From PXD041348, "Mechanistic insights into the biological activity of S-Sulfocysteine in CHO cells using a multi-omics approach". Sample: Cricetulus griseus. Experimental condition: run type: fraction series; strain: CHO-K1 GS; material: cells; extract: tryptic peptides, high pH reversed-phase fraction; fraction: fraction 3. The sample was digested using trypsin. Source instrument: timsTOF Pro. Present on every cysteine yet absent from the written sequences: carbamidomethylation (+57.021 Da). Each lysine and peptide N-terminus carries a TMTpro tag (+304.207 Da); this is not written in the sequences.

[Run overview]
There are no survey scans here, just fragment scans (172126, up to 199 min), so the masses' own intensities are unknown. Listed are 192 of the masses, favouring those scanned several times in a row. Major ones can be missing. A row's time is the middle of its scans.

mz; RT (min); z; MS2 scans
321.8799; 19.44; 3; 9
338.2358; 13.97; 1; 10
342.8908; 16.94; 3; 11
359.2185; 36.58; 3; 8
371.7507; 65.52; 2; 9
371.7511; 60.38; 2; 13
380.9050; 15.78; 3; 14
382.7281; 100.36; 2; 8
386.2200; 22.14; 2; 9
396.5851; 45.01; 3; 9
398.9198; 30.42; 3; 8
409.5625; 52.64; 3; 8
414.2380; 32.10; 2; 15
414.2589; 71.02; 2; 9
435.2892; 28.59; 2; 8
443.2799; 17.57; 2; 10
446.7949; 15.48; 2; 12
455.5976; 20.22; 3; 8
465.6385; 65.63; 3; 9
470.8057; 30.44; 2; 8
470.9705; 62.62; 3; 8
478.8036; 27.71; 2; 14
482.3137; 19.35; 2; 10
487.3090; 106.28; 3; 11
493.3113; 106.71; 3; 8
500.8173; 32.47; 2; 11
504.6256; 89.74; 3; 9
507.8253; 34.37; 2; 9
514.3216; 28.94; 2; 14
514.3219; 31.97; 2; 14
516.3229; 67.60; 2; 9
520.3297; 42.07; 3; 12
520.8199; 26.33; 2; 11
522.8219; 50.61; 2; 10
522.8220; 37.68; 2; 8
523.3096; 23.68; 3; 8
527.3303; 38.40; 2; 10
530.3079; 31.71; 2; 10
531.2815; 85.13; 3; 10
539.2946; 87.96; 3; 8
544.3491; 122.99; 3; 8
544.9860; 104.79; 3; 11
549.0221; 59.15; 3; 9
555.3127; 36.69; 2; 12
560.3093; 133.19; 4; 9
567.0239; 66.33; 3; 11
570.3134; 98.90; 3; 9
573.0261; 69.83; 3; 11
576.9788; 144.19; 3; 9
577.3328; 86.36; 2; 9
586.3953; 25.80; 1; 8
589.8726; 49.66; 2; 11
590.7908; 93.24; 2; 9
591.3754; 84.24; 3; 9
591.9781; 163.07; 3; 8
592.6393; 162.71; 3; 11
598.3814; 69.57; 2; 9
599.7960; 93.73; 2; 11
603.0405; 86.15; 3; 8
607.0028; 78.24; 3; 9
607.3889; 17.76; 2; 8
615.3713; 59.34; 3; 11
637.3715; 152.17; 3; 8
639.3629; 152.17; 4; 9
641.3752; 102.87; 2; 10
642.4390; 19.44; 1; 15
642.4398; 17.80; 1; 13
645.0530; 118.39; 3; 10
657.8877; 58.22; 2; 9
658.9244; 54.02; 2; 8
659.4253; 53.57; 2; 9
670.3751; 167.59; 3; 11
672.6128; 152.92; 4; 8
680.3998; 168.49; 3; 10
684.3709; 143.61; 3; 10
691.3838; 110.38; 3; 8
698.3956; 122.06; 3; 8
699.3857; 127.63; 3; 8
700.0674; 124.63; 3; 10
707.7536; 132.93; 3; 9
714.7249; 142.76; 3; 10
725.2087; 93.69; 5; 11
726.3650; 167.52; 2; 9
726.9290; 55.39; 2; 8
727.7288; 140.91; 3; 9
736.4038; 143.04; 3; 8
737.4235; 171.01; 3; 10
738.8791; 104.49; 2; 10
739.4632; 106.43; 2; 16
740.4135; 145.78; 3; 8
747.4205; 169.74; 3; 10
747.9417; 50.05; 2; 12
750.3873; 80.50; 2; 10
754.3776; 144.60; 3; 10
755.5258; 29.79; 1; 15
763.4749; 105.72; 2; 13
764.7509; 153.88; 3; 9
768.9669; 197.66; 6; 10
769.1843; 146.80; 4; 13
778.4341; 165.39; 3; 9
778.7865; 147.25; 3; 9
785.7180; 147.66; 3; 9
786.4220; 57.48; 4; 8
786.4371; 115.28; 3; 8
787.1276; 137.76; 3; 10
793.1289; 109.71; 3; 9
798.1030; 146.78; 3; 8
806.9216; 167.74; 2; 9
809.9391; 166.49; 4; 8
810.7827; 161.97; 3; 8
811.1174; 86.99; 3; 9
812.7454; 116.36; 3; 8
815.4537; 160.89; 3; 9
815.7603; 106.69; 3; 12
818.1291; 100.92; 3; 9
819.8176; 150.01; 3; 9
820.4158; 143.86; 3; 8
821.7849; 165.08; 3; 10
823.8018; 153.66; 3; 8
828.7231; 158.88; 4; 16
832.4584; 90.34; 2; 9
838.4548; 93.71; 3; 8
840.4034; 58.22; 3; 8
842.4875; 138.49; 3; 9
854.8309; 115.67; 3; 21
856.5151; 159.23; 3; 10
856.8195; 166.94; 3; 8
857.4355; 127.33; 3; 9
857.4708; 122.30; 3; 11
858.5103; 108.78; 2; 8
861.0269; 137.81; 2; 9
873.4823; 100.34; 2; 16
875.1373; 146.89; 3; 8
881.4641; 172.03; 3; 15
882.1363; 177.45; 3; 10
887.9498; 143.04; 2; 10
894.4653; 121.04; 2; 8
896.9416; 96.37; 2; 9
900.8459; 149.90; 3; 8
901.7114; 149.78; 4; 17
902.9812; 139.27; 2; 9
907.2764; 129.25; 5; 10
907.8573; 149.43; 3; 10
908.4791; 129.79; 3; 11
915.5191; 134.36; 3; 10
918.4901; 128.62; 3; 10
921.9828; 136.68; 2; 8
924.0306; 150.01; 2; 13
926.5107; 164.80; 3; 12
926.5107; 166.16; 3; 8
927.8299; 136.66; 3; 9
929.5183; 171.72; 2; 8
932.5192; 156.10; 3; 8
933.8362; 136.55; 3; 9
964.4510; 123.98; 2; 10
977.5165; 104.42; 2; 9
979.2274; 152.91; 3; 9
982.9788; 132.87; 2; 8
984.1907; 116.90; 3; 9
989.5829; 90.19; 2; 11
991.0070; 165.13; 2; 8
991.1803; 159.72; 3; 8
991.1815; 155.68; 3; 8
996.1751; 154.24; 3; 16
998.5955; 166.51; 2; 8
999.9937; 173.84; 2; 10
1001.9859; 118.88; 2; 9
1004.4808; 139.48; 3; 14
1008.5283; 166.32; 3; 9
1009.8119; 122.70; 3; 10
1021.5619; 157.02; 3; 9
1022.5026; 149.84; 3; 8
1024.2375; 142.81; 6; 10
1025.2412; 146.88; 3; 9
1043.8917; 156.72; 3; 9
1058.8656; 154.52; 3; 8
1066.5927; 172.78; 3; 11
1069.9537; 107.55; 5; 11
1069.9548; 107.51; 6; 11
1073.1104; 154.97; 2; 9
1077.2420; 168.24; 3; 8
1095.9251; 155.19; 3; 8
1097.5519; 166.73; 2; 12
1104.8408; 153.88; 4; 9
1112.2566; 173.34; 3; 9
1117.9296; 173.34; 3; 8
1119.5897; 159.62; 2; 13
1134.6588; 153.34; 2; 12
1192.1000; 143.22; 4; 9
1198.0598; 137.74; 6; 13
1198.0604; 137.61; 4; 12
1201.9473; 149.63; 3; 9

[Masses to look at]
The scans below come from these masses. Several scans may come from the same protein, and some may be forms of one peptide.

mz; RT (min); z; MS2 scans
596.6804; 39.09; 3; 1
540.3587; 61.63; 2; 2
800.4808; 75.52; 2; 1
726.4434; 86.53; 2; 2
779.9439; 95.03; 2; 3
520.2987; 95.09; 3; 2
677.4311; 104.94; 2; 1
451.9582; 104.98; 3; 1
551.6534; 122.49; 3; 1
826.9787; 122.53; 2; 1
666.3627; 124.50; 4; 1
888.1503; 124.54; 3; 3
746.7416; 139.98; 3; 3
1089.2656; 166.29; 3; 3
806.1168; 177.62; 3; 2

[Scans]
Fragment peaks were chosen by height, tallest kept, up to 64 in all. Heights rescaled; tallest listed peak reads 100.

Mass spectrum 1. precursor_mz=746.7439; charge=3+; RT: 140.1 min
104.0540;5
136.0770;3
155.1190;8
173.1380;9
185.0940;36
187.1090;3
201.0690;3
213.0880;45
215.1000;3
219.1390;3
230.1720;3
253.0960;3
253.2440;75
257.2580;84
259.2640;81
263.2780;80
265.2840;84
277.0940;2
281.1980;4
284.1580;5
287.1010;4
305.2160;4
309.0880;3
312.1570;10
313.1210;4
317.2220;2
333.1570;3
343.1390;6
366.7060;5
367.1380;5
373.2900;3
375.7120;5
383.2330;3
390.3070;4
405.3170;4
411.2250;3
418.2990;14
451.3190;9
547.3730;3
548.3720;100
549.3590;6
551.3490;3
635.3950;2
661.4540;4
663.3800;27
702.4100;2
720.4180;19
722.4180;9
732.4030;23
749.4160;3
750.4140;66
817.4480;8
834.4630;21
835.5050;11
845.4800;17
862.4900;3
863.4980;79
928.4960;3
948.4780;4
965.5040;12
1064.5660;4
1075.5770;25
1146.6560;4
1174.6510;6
Marked peaks: 104.0540 = imm. M | 185.0940 = int PD-28 | 213.0880 = int PD | 287.1010 = int NGD | 305.2160 = intact tag | 312.1570 = int PDV | 390.3070 = a1 | 411.2250 = int PDVV | 418.2990 = b1 | 451.3190 = y1 | 548.3720 = y2 | 663.3800 = b3 | 702.4100 = y4-18 | 720.4180 = y4 | 722.4180 = a4 | 732.4030 = b4-18 | 750.4140 = b4 | 834.4630 = y5 | 835.5050 = a5 | 845.4800 = b5-18 | 863.4980 = b5 | 948.4780 = y6-17 | 965.5040 = y6 | 1064.5660 = y7 | 1075.5770 = b7 | 1146.6560 = a8 | 1174.6510 = b8
ID: IMNSLPDVVMNGDPK
Confidence in the match: secure

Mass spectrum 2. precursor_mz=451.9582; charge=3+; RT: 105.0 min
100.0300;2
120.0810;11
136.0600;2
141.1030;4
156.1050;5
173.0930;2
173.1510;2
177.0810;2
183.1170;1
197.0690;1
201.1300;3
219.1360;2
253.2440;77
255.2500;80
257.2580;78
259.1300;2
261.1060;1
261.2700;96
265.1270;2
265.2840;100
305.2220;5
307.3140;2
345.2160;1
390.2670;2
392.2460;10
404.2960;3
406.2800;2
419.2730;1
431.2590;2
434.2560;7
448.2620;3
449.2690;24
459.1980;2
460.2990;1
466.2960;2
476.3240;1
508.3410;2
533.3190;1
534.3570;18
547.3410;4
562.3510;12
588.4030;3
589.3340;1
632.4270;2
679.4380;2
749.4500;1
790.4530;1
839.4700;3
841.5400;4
Marked peaks: 392.2460 = b1 | 431.2590 = b2-18 | 449.2690 = b2 | 534.3570 = a3 | 562.3510 = b3 | 679.4380 = y3 | 790.4530 = b5
ID: SGIIDLK
Confidence in the match: probable

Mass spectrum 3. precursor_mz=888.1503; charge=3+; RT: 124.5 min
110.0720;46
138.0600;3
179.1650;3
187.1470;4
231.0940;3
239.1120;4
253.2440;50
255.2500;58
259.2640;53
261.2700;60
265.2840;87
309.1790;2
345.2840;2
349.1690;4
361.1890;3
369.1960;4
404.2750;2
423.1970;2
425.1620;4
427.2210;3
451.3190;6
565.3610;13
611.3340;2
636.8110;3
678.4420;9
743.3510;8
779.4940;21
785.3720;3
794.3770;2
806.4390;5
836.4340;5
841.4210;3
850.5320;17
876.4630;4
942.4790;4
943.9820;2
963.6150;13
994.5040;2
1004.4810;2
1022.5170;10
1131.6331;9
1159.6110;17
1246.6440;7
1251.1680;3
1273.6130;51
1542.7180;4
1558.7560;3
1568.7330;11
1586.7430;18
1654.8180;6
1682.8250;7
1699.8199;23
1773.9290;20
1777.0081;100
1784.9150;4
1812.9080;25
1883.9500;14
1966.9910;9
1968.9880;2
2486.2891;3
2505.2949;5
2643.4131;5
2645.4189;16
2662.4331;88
Marked peaks: 110.0720 = imm. H | 427.2210 = int PDTL | 451.3190 = y1 | 565.3610 = y2 | 678.4420 = y3 | 743.3510 = b10^2+ | 779.4940 = y4 | 806.4390 = b4 | 850.5320 = y5 | 942.4790 = b14^2+ | 963.6150 = y6 | 1022.5170 = b6 | 1273.6130 = b8 | 1558.7560 = a11 | 1568.7330 = b11-18 | 1586.7430 = b11 | 1699.8199 = b12 | 1784.9150 = a13 | 1812.9080 = b13 | 1883.9500 = b14 | 1966.9910 = b15-18 | 2662.4331 = p
ID: VCIESEHNPDTLLATLNK
Confidence in the match: secure

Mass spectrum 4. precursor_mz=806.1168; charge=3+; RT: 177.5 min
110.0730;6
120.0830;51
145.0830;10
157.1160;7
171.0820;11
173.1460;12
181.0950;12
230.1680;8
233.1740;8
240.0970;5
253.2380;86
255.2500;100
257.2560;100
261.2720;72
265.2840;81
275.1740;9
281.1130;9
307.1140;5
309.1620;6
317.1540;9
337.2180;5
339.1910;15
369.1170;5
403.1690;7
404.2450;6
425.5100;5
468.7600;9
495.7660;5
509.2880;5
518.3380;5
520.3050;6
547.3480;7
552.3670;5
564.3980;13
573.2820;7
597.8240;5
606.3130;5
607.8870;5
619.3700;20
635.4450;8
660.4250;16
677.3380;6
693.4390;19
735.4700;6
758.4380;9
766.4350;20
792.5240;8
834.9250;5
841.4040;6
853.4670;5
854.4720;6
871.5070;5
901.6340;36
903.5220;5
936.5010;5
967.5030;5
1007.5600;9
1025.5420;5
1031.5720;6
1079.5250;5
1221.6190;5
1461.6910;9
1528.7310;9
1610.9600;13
Marked peaks: 120.0830 = imm. F | 547.3480 = b2 | 564.3980 = y2 | 635.4450 = y3 | 660.4250 = b3
ID: EIIFTSGATESNNIAIK
Confidence in the match: probable

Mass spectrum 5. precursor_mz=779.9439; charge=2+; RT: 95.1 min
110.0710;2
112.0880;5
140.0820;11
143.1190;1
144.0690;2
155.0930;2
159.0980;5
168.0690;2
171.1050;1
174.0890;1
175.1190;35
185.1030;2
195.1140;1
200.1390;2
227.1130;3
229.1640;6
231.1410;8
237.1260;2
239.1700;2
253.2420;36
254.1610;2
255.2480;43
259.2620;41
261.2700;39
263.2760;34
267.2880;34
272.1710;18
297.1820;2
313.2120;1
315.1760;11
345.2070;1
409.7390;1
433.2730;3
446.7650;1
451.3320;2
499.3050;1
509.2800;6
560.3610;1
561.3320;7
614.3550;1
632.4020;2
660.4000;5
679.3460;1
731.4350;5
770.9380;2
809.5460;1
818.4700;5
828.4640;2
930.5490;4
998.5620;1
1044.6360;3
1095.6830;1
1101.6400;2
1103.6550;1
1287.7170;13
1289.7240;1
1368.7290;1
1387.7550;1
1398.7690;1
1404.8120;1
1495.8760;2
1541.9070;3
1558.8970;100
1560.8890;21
Marked peaks: 112.0880 = imm. R-17 | 175.1190 = y1 | 254.1610 = y2-18 | 272.1710 = y2 | 433.2730 = b1 | 561.3320 = b2 | 632.4020 = a3 | 660.4000 = b3 | 731.4350 = b4 | 770.9380 = p-18^2+ | 818.4700 = b5 | 828.4640 = y8 | 998.5620 = y10 | 1044.6360 = b7 | 1287.7170 = b10
ID: QQVASLIGADPR
Confidence in the match: secure

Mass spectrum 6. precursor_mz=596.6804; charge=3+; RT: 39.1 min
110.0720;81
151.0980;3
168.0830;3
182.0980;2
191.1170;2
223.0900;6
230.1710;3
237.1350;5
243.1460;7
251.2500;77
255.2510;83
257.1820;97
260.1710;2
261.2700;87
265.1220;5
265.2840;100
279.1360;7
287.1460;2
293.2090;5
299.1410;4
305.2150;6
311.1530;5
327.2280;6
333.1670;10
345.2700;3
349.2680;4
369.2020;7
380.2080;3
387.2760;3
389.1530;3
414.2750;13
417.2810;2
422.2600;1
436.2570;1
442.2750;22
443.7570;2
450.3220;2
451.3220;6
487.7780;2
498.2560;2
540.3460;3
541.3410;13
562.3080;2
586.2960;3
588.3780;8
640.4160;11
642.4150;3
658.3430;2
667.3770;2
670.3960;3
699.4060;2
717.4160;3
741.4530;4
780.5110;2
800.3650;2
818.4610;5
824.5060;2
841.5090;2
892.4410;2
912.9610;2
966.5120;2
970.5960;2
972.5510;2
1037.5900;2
Marked peaks: 110.0720 = imm. H | 305.2150 = intact tag | 414.2750 = a1 | 442.2750 = b1 | 451.3220 = y1 | 541.3410 = b2 | 588.3780 = y2 | 640.4160 = b3 | 699.4060 = y3-18 | 717.4160 = y3 | 741.4530 = b4 | 818.4610 = y4 | 824.5060 = b5-18
ID: HVVTTQTEHK
Confidence in the match: secure

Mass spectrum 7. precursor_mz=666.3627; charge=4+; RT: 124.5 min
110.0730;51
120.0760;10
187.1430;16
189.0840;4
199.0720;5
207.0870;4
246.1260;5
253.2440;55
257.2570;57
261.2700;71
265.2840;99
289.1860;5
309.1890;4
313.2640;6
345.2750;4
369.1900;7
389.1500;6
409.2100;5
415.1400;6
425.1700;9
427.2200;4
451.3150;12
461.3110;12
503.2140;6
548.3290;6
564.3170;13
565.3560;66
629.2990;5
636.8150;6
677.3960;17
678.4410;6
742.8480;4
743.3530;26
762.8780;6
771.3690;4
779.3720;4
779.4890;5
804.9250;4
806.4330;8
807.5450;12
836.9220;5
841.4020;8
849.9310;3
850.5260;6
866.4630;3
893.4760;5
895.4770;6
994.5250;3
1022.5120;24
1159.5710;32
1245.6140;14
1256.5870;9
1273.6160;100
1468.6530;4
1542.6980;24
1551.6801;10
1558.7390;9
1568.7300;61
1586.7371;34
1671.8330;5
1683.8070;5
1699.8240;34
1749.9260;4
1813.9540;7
Same neutral mass as scan 3, in a different charge state and at about the same time. Recurring here: that scan's b10^2+, b11, b12, y1, y2, y3, y4 and y5.
Marked peaks: 110.0730 = imm. H | 427.2200 = int PDTL | 451.3150 = y1 | 548.3290 = y2-17 | 564.3170 = b2 | 565.3560 = y2 | 677.3960 = b3 | 678.4410 = y3 | 743.3530 = b10^2+ | 779.4890 = y4 | 806.4330 = b4 | 841.4020 = b12-18^2+ | 850.5260 = y5 | 893.4760 = b5 | 1022.5120 = b6 | 1159.5710 = b7 | 1245.6140 = a8 | 1256.5870 = b8-17 | 1273.6160 = b8 | 1468.6530 = b10-17 | 1558.7390 = a11 | 1568.7300 = b11-18 | 1586.7371 = b11 | 1671.8330 = a12 | 1699.8240 = b12
ID: VCIESEHNPDTLLATLNK
Confidence in the match: secure

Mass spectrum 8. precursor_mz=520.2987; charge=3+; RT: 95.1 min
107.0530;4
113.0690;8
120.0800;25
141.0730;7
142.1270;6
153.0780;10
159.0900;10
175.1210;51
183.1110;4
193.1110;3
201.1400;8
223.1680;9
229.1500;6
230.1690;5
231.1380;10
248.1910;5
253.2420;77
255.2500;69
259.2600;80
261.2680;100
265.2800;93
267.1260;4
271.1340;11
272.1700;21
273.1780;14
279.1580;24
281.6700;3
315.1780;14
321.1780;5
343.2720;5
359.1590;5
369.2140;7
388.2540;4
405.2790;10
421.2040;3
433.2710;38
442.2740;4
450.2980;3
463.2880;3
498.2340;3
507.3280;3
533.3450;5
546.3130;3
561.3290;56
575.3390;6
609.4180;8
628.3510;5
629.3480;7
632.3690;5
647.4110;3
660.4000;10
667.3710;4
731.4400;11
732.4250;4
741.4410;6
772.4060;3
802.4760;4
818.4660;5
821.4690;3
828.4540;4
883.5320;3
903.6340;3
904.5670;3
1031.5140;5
Same neutral mass as scan 5, in a different charge state and at about the same time. Recurring here: that scan's b1, b2, b3, b4, b5, y1, y2 and y8.
Marked peaks: 175.1210 = y1 | 272.1700 = y2 | 405.2790 = a1 | 433.2710 = b1 | 498.2340 = y5-17 | 561.3290 = b2 | 660.4000 = b3 | 731.4400 = b4 | 818.4660 = b5 | 828.4540 = y8
ID: QQVASLIGADPR
Confidence in the match: secure

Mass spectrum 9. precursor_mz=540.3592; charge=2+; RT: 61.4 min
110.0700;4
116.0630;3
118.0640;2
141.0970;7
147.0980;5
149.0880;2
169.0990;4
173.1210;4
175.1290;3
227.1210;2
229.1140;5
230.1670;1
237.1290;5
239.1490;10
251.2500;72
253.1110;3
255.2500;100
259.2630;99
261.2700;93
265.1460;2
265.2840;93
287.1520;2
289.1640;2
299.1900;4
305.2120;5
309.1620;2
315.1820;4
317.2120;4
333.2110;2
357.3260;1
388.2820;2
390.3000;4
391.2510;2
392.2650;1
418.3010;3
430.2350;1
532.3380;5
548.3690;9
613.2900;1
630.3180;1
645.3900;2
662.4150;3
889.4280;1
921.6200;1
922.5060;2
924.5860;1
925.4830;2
Marked peaks: no assignments
ID: no peptide assigned

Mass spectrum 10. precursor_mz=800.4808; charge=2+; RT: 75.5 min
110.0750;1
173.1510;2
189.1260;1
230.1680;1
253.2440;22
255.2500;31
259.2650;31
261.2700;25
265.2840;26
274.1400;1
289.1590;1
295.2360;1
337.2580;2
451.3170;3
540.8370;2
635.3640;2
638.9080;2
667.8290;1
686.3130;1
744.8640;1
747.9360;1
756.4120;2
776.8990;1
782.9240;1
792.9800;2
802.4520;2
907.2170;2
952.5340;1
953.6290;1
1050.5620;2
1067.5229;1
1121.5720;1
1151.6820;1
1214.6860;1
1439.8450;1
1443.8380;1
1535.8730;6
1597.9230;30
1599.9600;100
Marked peaks: 451.3170 = y1 | 635.3640 = b4 | 1050.5620 = b8 | 1151.6820 = y8 | 1599.9600 = p
ID: SGSVSQSIVK
Confidence in the match: probable

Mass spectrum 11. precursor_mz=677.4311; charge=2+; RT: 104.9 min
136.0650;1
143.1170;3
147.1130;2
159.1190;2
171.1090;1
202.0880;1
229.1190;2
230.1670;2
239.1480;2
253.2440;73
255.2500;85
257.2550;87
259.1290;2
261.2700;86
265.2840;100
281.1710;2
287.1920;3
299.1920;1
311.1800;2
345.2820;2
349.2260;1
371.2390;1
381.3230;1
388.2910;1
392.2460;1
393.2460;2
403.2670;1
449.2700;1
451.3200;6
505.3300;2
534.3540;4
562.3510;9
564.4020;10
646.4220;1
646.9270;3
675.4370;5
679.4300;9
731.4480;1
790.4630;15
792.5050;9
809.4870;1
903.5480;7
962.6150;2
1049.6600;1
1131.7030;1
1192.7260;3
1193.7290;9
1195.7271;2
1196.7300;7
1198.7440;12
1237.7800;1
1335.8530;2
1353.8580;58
Same neutral mass as scan 2, in a different charge state and at about the same time. Shared peaks include scan 2's b1, b2, b3, b5 and y3.
Marked peaks: 392.2460 = b1 | 449.2700 = b2 | 451.3200 = y1 | 534.3540 = a3 | 562.3510 = b3 | 564.4020 = y2 | 675.4370 = b4 | 679.4300 = y3 | 790.4630 = b5 | 792.5050 = y4 | 903.5480 = b6 | 962.6150 = y6 | 1353.8580 = p
ID: SGIIDLK
Confidence in the match: probable

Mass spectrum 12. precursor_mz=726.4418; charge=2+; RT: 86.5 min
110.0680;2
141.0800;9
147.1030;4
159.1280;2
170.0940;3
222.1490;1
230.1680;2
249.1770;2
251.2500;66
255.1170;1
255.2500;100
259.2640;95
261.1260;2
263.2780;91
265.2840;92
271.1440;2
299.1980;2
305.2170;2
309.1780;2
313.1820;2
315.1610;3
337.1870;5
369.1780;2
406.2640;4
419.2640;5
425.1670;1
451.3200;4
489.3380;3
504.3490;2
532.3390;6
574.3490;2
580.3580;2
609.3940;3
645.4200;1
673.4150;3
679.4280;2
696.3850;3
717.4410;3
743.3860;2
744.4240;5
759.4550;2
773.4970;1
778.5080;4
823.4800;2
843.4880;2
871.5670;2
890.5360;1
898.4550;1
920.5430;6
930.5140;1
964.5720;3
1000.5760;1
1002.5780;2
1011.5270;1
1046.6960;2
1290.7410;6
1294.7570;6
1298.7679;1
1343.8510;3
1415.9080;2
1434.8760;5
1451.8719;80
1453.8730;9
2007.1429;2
Marked peaks: 305.2170 = intact tag | 419.2640 = b1 | 451.3200 = y1 | 504.3490 = a2 | 532.3390 = b2 | 609.3940 = y3 | 717.4410 = p-18^2+ | 744.4240 = b4 | 823.4800 = y5 | 843.4880 = b5 | 920.5430 = y6 | 930.5140 = b6 | 1451.8719 = p
ID: NLPDVSAK
Confidence in the match: probable

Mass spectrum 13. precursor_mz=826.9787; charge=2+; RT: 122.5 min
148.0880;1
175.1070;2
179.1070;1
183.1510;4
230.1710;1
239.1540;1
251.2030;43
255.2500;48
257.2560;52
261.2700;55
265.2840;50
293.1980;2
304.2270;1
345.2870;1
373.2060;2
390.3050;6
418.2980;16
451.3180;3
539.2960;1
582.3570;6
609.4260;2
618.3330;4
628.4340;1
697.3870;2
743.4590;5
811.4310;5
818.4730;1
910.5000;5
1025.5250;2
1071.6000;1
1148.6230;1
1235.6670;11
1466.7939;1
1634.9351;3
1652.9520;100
Marked peaks: 390.3050 = a1 | 418.2980 = b1 | 451.3180 = y1 | 582.3570 = y2 | 618.3330 = y8^2+ | 628.4340 = b3 | 697.3870 = y3 | 743.4590 = b4 | 811.4310 = y4 | 818.4730 = p-17^2+ | 910.5000 = y5 | 1025.5250 = y6 | 1071.6000 = b7 | 1235.6670 = y8 | 1652.9520 = p
ID: IPLDVNDMK
Confidence in the match: secure

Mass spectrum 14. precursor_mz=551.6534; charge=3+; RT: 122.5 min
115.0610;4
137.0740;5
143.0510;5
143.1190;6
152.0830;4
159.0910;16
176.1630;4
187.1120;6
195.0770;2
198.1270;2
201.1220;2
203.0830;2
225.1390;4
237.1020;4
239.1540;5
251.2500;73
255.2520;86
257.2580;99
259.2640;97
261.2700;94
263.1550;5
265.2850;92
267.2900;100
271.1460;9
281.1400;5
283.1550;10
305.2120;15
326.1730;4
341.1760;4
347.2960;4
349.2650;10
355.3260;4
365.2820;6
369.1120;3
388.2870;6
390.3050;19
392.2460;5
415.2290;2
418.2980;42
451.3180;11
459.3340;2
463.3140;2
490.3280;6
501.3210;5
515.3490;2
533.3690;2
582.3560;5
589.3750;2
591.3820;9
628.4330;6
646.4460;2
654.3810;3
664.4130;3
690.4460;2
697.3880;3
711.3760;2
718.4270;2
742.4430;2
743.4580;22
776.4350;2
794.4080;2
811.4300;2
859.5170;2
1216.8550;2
The same neutral mass as scan 13, in a different charge state and at about the same time. Shared peaks include scan 13's b1, b3, b4, y1, y2, y3 and y4.
Marked peaks: 305.2120 = intact tag | 390.3050 = a1 | 418.2980 = b1 | 451.3180 = y1 | 515.3490 = b2 | 582.3560 = y2 | 628.4330 = b3 | 697.3880 = y3 | 743.4580 = b4 | 794.4080 = y4-17 | 811.4300 = y4
ID: IPLDVNDMK
Confidence in the match: probable

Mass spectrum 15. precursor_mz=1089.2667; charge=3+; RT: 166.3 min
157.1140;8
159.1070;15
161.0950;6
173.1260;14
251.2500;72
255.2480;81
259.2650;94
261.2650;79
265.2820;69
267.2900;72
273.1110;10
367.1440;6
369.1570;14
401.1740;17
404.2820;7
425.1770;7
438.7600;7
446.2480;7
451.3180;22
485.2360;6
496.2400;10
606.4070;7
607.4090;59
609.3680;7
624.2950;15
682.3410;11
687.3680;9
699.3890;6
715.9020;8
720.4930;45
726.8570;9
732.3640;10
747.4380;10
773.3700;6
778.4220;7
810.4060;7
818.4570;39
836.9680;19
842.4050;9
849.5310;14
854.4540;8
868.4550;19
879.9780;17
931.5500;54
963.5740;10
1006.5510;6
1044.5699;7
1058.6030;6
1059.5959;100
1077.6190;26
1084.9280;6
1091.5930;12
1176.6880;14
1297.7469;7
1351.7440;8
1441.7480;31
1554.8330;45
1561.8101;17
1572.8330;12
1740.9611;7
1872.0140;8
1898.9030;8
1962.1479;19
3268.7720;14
Marked peaks: 451.3180 = y1 | 607.4090 = y3 | 720.4930 = y4 | 818.4570 = b5 | 849.5310 = y5 | 931.5500 = b6 | 963.5740 = y6 | 1059.5959 = b7 | 1077.6190 = y7 | 1176.6880 = y8 | 1441.7480 = b11-18 | 1554.8330 = b12-18 | 1572.8330 = b12
ID: ELEAAIQPDTSLVSVMTVNNEIGVK
Confidence in the match: probable

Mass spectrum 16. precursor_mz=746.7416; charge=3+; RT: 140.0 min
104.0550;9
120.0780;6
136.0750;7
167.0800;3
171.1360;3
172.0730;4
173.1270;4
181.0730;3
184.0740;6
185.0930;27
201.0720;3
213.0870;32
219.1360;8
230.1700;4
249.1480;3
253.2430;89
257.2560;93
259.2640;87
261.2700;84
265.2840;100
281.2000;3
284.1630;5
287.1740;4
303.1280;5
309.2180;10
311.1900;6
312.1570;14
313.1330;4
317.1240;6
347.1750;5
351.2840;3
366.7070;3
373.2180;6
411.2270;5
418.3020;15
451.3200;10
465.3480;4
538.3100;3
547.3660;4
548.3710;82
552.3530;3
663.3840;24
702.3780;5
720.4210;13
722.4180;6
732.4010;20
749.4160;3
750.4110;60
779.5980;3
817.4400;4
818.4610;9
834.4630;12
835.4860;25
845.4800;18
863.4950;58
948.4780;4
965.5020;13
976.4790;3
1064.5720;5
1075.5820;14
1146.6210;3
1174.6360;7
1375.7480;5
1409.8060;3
Same precursor as scan 1 and at about the same time. The peaks in common include that scan's b7, b8, y1, y2, y4, y5, y6 and y7.
Marked peaks: 104.0550 = imm. M | 312.1570 = int PDV | 418.3020 = b1 | 451.3200 = y1 | 548.3710 = y2 | 663.3840 = b3 | 720.4210 = y4 | 722.4180 = a4 | 732.4010 = b4-18 | 750.4110 = b4 | 817.4400 = y5-17 | 834.4630 = y5 | 845.4800 = b5-18 | 863.4950 = b5 | 948.4780 = y6-17 | 965.5020 = y6 | 1064.5720 = y7 | 1075.5820 = b7 | 1146.6210 = y8-17 | 1174.6360 = b8
ID: IMNSLPDVVMNGDPK
Confidence in the match: secure

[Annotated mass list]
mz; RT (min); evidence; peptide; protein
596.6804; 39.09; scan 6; HVVTTQTEHK; Nfs1
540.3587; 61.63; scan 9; unknown; -
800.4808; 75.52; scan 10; SGSVSQSIVK; Protein mono-ADP-ribosyltransferase PARP9 isoform X2 (A0A9J7JMW7)
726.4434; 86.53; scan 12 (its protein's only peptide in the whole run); NLPDVSAK; Ketohexokinase (G3GXS3) (rests on one peptide)
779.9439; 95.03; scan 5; QQVASLIGADPR; Nfs1
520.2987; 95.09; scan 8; QQVASLIGADPR; Nfs1
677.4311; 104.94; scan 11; SGIIDLK; Nfs1
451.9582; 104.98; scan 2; SGIIDLK; Nfs1
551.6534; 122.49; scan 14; IPLDVNDMK; Nfs1
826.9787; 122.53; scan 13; IPLDVNDMK; Nfs1
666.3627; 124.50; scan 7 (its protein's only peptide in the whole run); VCIESEHNPDTLLATLNK; Atox1 (rests on one peptide)
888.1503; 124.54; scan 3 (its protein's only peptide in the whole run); VCIESEHNPDTLLATLNK; Atox1 (rests on one peptide)
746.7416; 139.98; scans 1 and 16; IMNSLPDVVMNGDPK; Nfs1
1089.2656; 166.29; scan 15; ELEAAIQPDTSLVSVMTVNNEIGVK; Nfs1
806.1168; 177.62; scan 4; EIIFTSGATESNNIAIK; Nfs1

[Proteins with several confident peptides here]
- Scans 1, 2, 4, 5, 6, 8, 11, 13, 14, 15 and 16: 7 peptides of Cysteine desulfurase (Nfs1, A0A8C2LAY9). These scans cover residues 107-135, 147-156, 180-211, 239-247 and 332-346 of its 456 residues.